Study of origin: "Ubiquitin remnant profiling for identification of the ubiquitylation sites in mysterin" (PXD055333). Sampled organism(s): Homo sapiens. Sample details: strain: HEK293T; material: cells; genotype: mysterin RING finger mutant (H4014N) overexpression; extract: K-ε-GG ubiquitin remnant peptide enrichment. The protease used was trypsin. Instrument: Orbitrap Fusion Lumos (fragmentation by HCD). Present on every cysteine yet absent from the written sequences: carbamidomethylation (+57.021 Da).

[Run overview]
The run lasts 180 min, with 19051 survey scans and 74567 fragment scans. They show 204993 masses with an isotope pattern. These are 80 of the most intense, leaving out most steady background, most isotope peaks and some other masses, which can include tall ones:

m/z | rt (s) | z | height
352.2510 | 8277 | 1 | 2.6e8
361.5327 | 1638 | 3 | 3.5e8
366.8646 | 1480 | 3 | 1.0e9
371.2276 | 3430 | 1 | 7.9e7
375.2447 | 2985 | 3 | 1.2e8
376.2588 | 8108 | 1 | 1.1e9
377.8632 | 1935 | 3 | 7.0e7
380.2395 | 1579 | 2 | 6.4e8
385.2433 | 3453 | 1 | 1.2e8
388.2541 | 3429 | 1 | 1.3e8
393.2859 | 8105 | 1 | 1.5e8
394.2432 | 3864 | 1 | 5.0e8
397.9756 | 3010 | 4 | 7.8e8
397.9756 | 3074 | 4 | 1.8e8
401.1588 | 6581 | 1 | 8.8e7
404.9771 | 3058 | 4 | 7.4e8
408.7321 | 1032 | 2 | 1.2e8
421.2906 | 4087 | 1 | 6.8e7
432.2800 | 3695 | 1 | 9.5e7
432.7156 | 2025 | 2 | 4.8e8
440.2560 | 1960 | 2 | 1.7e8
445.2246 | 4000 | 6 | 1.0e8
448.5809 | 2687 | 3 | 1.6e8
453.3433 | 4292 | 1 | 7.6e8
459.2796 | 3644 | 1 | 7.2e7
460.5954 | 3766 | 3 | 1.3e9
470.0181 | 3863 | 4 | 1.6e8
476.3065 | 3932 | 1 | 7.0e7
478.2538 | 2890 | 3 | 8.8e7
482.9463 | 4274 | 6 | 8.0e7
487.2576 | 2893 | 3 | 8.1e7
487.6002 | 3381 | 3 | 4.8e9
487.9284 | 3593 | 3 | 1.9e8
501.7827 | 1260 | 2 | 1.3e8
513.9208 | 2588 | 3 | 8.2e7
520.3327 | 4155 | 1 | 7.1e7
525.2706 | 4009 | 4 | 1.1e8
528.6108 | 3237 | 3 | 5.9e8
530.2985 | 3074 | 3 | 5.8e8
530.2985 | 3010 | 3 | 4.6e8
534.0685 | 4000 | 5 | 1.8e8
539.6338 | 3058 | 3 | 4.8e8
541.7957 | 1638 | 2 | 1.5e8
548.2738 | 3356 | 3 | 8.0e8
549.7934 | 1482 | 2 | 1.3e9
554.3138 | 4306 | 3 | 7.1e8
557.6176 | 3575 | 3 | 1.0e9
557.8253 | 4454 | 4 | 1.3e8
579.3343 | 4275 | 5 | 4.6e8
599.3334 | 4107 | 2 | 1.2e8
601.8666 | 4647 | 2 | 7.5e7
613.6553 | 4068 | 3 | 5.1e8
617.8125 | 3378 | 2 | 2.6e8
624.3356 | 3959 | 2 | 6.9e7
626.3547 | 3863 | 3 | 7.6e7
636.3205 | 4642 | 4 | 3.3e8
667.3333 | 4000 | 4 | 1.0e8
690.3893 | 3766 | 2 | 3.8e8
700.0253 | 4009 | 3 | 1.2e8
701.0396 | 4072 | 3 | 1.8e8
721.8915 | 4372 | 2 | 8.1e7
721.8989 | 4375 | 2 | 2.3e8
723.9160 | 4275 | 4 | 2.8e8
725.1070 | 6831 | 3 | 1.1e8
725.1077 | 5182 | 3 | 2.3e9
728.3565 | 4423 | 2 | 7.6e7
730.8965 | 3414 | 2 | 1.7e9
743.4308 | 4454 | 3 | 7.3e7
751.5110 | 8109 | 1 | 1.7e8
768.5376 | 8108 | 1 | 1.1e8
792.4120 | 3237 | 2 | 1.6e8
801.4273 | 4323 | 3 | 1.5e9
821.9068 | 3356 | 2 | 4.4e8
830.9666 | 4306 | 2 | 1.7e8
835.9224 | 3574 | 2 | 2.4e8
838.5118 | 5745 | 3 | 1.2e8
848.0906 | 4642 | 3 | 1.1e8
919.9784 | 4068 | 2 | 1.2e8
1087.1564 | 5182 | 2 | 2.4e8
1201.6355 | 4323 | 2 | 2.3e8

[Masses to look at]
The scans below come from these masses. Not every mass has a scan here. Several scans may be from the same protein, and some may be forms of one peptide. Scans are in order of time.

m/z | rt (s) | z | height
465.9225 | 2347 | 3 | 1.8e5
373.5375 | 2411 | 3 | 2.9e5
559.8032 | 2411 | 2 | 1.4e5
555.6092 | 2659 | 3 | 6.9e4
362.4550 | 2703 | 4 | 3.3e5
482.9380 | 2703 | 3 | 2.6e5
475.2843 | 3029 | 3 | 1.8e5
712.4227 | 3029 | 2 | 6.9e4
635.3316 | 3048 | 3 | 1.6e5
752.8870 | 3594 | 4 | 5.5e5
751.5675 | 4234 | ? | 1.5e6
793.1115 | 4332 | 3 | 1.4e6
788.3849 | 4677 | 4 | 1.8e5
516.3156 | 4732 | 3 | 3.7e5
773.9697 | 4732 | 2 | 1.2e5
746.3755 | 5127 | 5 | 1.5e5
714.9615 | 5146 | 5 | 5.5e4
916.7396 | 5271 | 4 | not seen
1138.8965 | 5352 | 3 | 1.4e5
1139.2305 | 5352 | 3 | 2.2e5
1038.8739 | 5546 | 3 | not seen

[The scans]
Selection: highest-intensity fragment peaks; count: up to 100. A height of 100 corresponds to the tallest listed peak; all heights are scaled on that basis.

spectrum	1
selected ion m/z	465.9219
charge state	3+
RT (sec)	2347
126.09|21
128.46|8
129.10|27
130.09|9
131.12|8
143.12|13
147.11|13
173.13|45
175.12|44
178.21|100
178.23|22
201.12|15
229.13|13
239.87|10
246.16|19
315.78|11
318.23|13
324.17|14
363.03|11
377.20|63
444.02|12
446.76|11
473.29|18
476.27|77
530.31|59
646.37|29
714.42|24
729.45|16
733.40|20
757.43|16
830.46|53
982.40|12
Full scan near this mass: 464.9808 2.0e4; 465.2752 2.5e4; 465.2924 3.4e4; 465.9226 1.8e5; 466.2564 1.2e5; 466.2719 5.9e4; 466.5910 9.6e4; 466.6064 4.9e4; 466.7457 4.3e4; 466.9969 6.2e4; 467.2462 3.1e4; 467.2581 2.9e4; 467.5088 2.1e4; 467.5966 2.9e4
Match: VSHK(+114.04)PSGLVMAR
Assignment confidence: 0.99
Other candidates: none close
Explained peaks: 175.12 = y1, 229.13 = y2-NH3, 246.16 = y2, 324.17 = b3, 377.20 = y3, 476.27 = y4, 646.37 = y6, 733.40 = y7, 830.46 = y8

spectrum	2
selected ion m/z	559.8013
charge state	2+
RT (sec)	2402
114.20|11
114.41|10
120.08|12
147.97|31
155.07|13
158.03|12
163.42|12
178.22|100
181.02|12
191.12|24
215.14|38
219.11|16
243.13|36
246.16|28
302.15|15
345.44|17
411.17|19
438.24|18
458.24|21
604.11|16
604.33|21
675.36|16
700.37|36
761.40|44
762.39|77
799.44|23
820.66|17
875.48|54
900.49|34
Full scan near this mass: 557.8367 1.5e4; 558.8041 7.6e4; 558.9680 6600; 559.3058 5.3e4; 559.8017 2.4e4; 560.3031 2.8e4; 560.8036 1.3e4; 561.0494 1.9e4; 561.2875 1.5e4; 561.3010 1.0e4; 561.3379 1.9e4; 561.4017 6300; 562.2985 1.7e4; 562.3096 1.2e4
Match: AFTVK(+114.04)PEGR
Assignment confidence: 0.99
Other candidates: none close
Explained peaks: 120.08 = imm F, 191.12 = a2, 219.11 = b2, 302.15 = b3-H2O, 458.24 = y4, 700.37 = y5, 799.44 = y6, 900.49 = y7

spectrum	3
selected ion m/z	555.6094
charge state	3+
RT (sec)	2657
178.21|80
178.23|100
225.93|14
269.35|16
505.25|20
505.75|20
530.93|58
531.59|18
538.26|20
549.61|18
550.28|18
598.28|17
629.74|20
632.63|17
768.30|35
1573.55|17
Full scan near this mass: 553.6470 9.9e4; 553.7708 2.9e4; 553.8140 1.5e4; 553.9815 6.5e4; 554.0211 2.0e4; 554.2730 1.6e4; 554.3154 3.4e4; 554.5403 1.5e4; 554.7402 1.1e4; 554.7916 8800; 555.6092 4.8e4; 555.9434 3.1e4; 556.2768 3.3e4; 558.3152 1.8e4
Match: QK(+114.04)VGELKDDDFEK
Assignment confidence: 0.90
Other candidates: none close
Explained peaks: 505.25 = y8++, 505.75 = y8++ isotope, 538.26 = y4, 549.61 = precursor-H2O+++, 598.28 = y10++, 768.30 = y6

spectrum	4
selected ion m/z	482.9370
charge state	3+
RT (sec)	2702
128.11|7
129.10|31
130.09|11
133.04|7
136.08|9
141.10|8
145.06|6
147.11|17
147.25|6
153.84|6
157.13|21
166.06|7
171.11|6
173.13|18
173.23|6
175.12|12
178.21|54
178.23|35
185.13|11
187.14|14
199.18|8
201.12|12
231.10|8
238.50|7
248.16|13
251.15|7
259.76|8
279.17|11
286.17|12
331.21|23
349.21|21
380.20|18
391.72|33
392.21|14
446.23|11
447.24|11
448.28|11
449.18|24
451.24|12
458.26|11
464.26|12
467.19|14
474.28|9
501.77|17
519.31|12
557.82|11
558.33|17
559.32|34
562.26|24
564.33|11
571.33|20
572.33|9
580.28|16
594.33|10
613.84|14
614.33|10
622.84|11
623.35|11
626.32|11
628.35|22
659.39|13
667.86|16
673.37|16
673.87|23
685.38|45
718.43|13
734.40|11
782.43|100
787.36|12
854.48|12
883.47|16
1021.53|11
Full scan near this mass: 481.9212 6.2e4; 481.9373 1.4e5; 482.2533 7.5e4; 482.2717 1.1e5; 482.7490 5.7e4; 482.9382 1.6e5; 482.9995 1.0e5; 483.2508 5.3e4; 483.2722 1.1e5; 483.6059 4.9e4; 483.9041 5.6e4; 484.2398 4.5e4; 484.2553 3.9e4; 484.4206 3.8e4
Match: LAK(+114.04)HTPGGPWIR
Assignment confidence: 0.99
Other candidates: none close
Explained peaks: 157.13 = a2, 175.12 = y1, 185.13 = b2, 286.17 = y4++, 391.72 = y7++, 451.24 = int. AK(+114.04)H, 474.28 = y3, 501.77 = y9-H2O++, 564.33 = b4, 571.33 = y4, 622.84 = y10-H2O++, 628.35 = y5, 685.38 = y6, 782.43 = y7, 883.47 = y8

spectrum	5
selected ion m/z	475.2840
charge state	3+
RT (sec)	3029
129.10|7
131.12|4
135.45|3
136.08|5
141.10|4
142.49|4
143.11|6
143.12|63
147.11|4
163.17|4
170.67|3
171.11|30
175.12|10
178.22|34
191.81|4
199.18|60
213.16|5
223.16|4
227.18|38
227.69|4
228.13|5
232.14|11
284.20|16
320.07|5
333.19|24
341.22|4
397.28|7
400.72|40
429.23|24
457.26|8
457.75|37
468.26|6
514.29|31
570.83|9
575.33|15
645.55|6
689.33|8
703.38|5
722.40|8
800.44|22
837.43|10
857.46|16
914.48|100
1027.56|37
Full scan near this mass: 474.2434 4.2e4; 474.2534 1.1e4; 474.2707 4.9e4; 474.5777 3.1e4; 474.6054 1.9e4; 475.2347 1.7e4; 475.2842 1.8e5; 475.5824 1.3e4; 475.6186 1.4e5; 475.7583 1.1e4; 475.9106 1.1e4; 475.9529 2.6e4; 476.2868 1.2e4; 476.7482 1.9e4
Match: AVILIGGPQK(+114.04)GTR
Assignment confidence: 0.99
Other candidates: none close
Explained peaks: 143.12 = a2, 171.11 = b2, 175.12 = y1, 199.18 = int. IL-CO, 213.16 = int. VI, 227.18 = int. IL, 228.13 = int. IGG, 284.20 = b3, 333.19 = y3, 341.22 = int. LIGG, 397.28 = b4, 400.72 = y6++, 429.23 = y7++, 457.75 = y8++, 468.26 = int. PQK(+114.04), 514.29 = y9++, 570.83 = y10++, 575.33 = y4, 703.38 = y5, 800.44 = y6, 857.46 = y7, 914.48 = y8, 1027.56 = y9

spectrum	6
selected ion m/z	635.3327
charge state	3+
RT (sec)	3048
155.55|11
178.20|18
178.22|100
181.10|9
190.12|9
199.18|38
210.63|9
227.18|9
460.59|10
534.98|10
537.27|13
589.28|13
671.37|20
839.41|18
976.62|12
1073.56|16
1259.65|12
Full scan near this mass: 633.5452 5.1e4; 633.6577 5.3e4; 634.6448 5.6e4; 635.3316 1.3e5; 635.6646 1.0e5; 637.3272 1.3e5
Match: LISETTSVCK(+114.04)PEQVAK
Assignment confidence: 0.90
Other candidates: none close
Explained peaks: 199.18 = a2, 227.18 = b2, 537.27 = y8++, 589.28 = int. SVCK(+114.04), 671.37 = y6, 839.41 = y14++, 1073.56 = y8, 1259.65 = y10

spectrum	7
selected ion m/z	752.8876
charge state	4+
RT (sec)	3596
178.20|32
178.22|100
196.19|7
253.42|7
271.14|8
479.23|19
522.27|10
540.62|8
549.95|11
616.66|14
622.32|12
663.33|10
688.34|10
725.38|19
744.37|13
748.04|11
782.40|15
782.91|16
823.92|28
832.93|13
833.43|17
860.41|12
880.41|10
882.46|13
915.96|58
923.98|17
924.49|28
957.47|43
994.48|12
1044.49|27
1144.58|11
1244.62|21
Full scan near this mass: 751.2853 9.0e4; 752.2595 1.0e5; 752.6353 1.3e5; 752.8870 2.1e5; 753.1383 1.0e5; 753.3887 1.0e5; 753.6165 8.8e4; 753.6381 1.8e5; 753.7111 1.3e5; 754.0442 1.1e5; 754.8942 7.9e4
Match: unknown

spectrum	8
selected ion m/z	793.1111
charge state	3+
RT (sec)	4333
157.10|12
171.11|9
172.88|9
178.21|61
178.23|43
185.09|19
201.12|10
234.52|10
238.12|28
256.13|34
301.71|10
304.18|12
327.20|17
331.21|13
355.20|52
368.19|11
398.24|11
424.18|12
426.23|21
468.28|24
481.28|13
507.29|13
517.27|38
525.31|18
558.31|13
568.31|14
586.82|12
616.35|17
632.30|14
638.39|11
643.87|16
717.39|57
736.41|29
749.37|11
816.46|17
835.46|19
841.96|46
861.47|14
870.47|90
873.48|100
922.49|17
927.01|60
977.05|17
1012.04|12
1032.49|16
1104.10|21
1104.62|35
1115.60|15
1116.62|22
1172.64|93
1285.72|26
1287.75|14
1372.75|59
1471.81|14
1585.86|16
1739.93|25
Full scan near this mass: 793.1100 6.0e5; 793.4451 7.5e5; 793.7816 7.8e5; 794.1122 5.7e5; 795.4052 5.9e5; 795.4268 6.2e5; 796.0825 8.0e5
Match: VAPSAVLGPNVSIGK(+114.04)GVTVGEGVR
Assignment confidence: 0.99
Other candidates: none close
Explained peaks: 157.10 = int. GV, 171.11 = b2, 185.09 = int. PS, 201.12 = int. SI, 238.12 = int. APS-H2O, 256.13 = int. APS, 327.20 = a4, 331.21 = y3, 355.20 = b4, 368.19 = int. GPNV, 398.24 = a5, 426.23 = b5, 468.28 = int. PSAVL, 507.29 = b6-H2O, 517.27 = y5, 525.31 = b6, 558.31 = y10++, 568.31 = int. PNVSIG, 586.82 = y11++, 616.35 = y6, 638.39 = b7, 717.39 = y7, 736.41 = y14++, 816.46 = y8, 841.96 = y16++, 861.47 = y17-H2O++, 870.47 = y17++, 873.48 = y9, 927.01 = y18++, 1104.10 = y22++, 1115.60 = y10, 1172.64 = y11, 1285.72 = y12, 1372.75 = y13, 1471.81 = y14, 1585.86 = y15, 1739.93 = y17

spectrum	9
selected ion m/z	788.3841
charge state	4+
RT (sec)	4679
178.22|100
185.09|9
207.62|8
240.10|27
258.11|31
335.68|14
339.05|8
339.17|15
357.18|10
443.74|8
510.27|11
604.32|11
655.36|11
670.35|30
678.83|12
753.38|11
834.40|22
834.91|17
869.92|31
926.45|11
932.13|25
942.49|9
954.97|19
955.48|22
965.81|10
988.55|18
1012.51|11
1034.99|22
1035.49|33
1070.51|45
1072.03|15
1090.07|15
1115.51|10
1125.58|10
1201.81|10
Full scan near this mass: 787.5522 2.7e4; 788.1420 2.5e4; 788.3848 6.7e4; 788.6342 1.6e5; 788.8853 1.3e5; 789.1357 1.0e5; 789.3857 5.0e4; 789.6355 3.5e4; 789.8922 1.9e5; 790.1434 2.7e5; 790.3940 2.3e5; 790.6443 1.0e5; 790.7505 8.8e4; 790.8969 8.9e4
Match: EQVPSLGSNVACGLAYTDYHK(+114.04)AAMGLGAR
Assignment confidence: 0.90
Other candidates: none close
Explained peaks: 185.09 = int. PS, 240.10 = b2-H2O, 258.11 = b2, 339.17 = b3-H2O, 357.18 = b3, 604.32 = y6, 834.40 = y14++, 869.92 = y15++, 926.45 = y16++, 932.13 = y26+++, 954.97 = y17++, 988.55 = y9, 1034.99 = y18++, 1035.49 = y18++ isotope, 1070.51 = y19++, 1125.58 = y10

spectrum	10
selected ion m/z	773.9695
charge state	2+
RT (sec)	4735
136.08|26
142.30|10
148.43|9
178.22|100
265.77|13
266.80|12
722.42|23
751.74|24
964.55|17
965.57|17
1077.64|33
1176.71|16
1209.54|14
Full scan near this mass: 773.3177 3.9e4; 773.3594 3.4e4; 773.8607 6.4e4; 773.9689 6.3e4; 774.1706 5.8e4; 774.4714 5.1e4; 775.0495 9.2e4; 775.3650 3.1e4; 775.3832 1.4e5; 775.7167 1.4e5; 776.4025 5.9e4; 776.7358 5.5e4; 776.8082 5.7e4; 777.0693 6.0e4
Match: VSIAVIK(+114.04)GLTYLR
Assignment confidence: 0.90
Other candidates: none close
Explained peaks: 136.08 = imm Y, 722.42 = y6, 964.55 = y7, 1077.64 = y8, 1176.71 = y9

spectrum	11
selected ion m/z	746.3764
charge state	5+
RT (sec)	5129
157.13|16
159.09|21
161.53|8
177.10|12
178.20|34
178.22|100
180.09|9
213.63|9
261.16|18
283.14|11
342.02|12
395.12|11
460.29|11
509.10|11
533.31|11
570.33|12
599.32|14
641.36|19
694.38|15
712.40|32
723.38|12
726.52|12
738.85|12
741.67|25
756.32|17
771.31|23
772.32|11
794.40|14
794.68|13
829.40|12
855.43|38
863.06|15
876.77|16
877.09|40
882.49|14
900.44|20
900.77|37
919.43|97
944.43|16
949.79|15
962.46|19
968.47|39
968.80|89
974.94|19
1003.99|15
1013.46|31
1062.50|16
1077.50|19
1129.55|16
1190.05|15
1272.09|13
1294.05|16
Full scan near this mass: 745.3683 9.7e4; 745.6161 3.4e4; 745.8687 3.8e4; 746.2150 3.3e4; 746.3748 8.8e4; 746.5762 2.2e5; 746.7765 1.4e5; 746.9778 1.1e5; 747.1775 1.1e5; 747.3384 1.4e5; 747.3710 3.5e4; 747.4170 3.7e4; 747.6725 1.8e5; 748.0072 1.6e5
Match: LGALSGAAALGFASYGAHGAQFPDAYGK(+114.04)ELFDKANK
Assignment confidence: 0.75
Other candidates: LGALSGAAALGFASYGAHGAQFPDAYGKELFDK(+114.04)ANK (prob. 0.10)
The peaks do not settle the modification site.
Explained peaks, assuming the first: 261.16 = y2, 460.29 = y4, 570.33 = b7, 641.36 = b8, 694.38 = b9-H2O, 712.40 = b9, 855.43 = y14++, 882.49 = b11, 900.44 = y24+++, 968.47 = y26+++, 968.80 = y26+++ isotope

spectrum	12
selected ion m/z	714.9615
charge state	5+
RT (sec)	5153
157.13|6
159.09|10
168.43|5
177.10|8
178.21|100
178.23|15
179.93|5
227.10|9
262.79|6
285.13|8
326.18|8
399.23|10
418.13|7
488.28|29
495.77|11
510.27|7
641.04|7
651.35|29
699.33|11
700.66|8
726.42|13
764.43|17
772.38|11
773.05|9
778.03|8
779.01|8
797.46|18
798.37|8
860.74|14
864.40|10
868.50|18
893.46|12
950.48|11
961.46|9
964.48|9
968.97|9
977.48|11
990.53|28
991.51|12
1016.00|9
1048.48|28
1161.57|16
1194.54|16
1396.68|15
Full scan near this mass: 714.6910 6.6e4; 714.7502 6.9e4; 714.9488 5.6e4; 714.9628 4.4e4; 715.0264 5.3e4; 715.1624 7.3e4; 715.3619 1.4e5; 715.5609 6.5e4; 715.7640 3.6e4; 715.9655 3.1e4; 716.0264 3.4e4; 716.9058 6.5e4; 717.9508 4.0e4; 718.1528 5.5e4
Match: RLGALSGAAALGFASYGAHGAQFPDAYGK(+114.04)ELFDK
Assignment confidence: 0.55
Other candidates: RLGALSGAAALGFASYGAHGAQFPDAYGKELFDK(+114.04) (prob. 0.35)
The peaks do not settle the modification site.
Explained peaks, assuming the first: 326.18 = y5++, 399.23 = b9++, 651.35 = y5, 726.42 = b8, 772.38 = y12++, 797.46 = b9, 868.50 = b10, 893.46 = y6, 950.48 = y7, 968.97 = y16++, 1396.68 = y11

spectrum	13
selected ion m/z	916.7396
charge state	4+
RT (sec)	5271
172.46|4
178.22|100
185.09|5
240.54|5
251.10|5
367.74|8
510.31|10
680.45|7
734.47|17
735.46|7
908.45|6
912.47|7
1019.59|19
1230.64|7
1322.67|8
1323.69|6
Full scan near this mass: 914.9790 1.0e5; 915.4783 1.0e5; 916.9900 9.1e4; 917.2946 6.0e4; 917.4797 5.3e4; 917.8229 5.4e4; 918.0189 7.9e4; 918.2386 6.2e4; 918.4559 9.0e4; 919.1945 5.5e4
Match: YSTTWKPLNPNSWLYHAK(+114.04)LLDPSTPVHILR via the M+2 peak
Assignment confidence: 0.30
Other candidates: YSTTWK(+114.04)PLNPNSWLYHAKLLDPSTPVHILR via the M+2 peak (prob. 0.25)
The peaks do not settle the modification site.
Explained peaks, assuming the first: 251.10 = b2, 367.74 = y6++, 510.31 = y9++, 734.47 = y6, 1019.59 = y9

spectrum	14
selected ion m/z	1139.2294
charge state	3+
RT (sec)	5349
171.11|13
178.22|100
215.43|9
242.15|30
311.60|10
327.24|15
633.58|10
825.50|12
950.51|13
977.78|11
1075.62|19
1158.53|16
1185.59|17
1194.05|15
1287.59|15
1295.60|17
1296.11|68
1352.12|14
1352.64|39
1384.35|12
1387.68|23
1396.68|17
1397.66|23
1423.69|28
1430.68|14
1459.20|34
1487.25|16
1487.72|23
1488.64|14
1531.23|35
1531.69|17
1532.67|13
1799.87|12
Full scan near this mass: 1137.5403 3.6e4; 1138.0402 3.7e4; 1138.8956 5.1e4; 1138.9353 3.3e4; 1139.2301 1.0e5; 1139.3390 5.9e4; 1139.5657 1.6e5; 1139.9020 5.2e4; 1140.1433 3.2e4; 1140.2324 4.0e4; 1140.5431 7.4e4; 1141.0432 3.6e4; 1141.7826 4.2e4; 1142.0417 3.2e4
Match: LGALSGAAALGFASYGAHGAQ(+0.98)FPDAYGK(+114.04)ELFDK
Assignment confidence: 0.85
Other candidates: none close
Explained peaks: 171.11 = b2, 242.15 = b3, 825.50 = b10, 950.51 = y7, 1158.53 = y20++, 1194.05 = y21++, 1287.59 = y23-NH3++, 1296.11 = y23++, 1352.64 = y24++, 1396.68 = y11, 1423.69 = y26++, 1459.20 = y27++, 1487.72 = y28++, 1531.23 = y29++

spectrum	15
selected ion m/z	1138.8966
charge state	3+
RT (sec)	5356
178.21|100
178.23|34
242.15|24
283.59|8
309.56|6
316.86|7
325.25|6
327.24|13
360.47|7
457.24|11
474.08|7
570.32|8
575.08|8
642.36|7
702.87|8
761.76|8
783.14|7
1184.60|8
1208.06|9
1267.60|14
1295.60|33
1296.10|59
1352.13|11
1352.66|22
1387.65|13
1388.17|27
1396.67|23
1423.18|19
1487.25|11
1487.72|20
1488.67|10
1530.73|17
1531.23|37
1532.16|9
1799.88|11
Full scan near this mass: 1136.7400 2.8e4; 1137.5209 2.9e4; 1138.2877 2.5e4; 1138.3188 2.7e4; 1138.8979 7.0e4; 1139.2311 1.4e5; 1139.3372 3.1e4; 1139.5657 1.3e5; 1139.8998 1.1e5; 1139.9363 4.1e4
Relative to scan 14, the neutral mass is about 1.00 Da lighter. Shared peaks include scan 14's b3 and y11. Moved by the same mass, divided by the ion's charge: that scan's y23++ to 1295.60, y24++ to 1352.13, y26++ to 1423.18, y29++ to 1530.73.
Match: LGALSGAAALGFASYGAHGAQFPDAYGK(+114.04)ELFDK
Assignment confidence: 0.75
Other candidates: LGALSGAAALGFASYGAHGAQFPDAYGKELFDK(+114.04) (prob. 0.15)
The peaks do not settle the modification site.
Explained peaks, assuming the first: 242.15 = b3, 570.32 = b7, 1184.60 = y9, 1295.60 = y23++, 1296.10 = y23++ isotope, 1352.13 = y24++, 1387.65 = y25++, 1396.67 = y11, 1423.18 = y26++, 1530.73 = y29++, 1531.23 = y29++ isotope, 1799.88 = y15

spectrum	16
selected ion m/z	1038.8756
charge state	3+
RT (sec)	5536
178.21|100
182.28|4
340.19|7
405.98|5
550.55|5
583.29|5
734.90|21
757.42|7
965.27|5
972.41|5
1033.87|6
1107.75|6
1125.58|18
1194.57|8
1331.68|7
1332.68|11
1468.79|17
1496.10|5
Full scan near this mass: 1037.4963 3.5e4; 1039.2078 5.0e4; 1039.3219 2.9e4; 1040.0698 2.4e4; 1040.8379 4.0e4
Match: LEPIPEWPPLASCGVPPFQK(+114.04)PLTSPSR
Assignment confidence: 0.60
Other candidates: none close
Explained peaks: 340.19 = b3, 734.90 = y12++, 757.42 = y7, 1125.58 = y20++, 1331.68 = y23++, 1468.79 = y12

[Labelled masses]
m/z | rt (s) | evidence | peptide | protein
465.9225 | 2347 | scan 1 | VSHK(+114.04)PSGLVMAR | MAP2K1
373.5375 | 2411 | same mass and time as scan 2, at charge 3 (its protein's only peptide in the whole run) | AFTVK(+114.04)PEGR | RUSF1 (rests on one peptide)
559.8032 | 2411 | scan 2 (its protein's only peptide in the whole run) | AFTVK(+114.04)PEGR | RUSF1 (rests on one peptide)
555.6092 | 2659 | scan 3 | QK(+114.04)VGELKDDDFEK | MAP2K1
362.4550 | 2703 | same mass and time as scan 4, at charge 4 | LAK(+114.04)HTPGGPWIR | GMPPA
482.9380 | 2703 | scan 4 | LAK(+114.04)HTPGGPWIR | GMPPA
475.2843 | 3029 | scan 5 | AVILIGGPQK(+114.04)GTR | GMPPA
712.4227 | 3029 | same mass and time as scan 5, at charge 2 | AVILIGGPQK(+114.04)GTR | GMPPA
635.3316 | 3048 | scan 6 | LISETTSVCK(+114.04)PEQVAK | KDSR
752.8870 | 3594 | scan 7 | not assigned | -
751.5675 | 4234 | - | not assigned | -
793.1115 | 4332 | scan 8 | VAPSAVLGPNVSIGK(+114.04)GVTVGEGVR | GMPPA
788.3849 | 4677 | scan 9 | EQVPSLGSNVACGLAYTDYHK(+114.04)AAMGLGAR | ILVBL
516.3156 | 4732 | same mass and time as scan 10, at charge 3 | VSIAVIK(+114.04)GLTYLR | MAP2K1
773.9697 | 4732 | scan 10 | VSIAVIK(+114.04)GLTYLR | MAP2K1
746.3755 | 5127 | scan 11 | LGALSGAAALGFASYGAHGAQFPDAYGK(+114.04)ELFDKANK (site uncertain) | TMEM256
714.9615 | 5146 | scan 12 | RLGALSGAAALGFASYGAHGAQFPDAYGK(+114.04)ELFDK (site uncertain) | TMEM256
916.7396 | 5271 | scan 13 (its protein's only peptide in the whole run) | YSTTWKPLNPNSWLYHAK(+114.04)LLDPSTPVHILR via the M+2 peak (only a guess) | DCAF16, if the peptide is right (rests on one peptide)
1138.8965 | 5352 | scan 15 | LGALSGAAALGFASYGAHGAQFPDAYGK(+114.04)ELFDK (site uncertain) | TMEM256
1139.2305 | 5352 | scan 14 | LGALSGAAALGFASYGAHGAQ(+0.98)FPDAYGK(+114.04)ELFDK | TMEM256
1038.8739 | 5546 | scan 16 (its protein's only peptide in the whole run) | LEPIPEWPPLASCGVPPFQK(+114.04)PLTSPSR (uncertain) | DCAF16, if the peptide is right (rests on one peptide)

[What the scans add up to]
- Scans 1, 3 and 10: 3 peptides of Dual specificity mitogen-activated protein kinase kinase 1 (MAP2K1, Q02750). These scans cover residues 58-70, 85-96 and 169-181 of its 393 residues.
- Scans 4, 5 and 8: 3 peptides of Mannose-1-phosphate guanylyltransferase regulatory subunit alpha (GMPPA, Q96IJ6). These scans cover residues 4-16, 273-284 and 295-318 of its 420 residues.
- Scans 11, 12, 14 and 15: 3 peptides of Transmembrane protein 256 (TMEM256, Q8N2U0). These scans cover residues 10-46 of its 113 residues.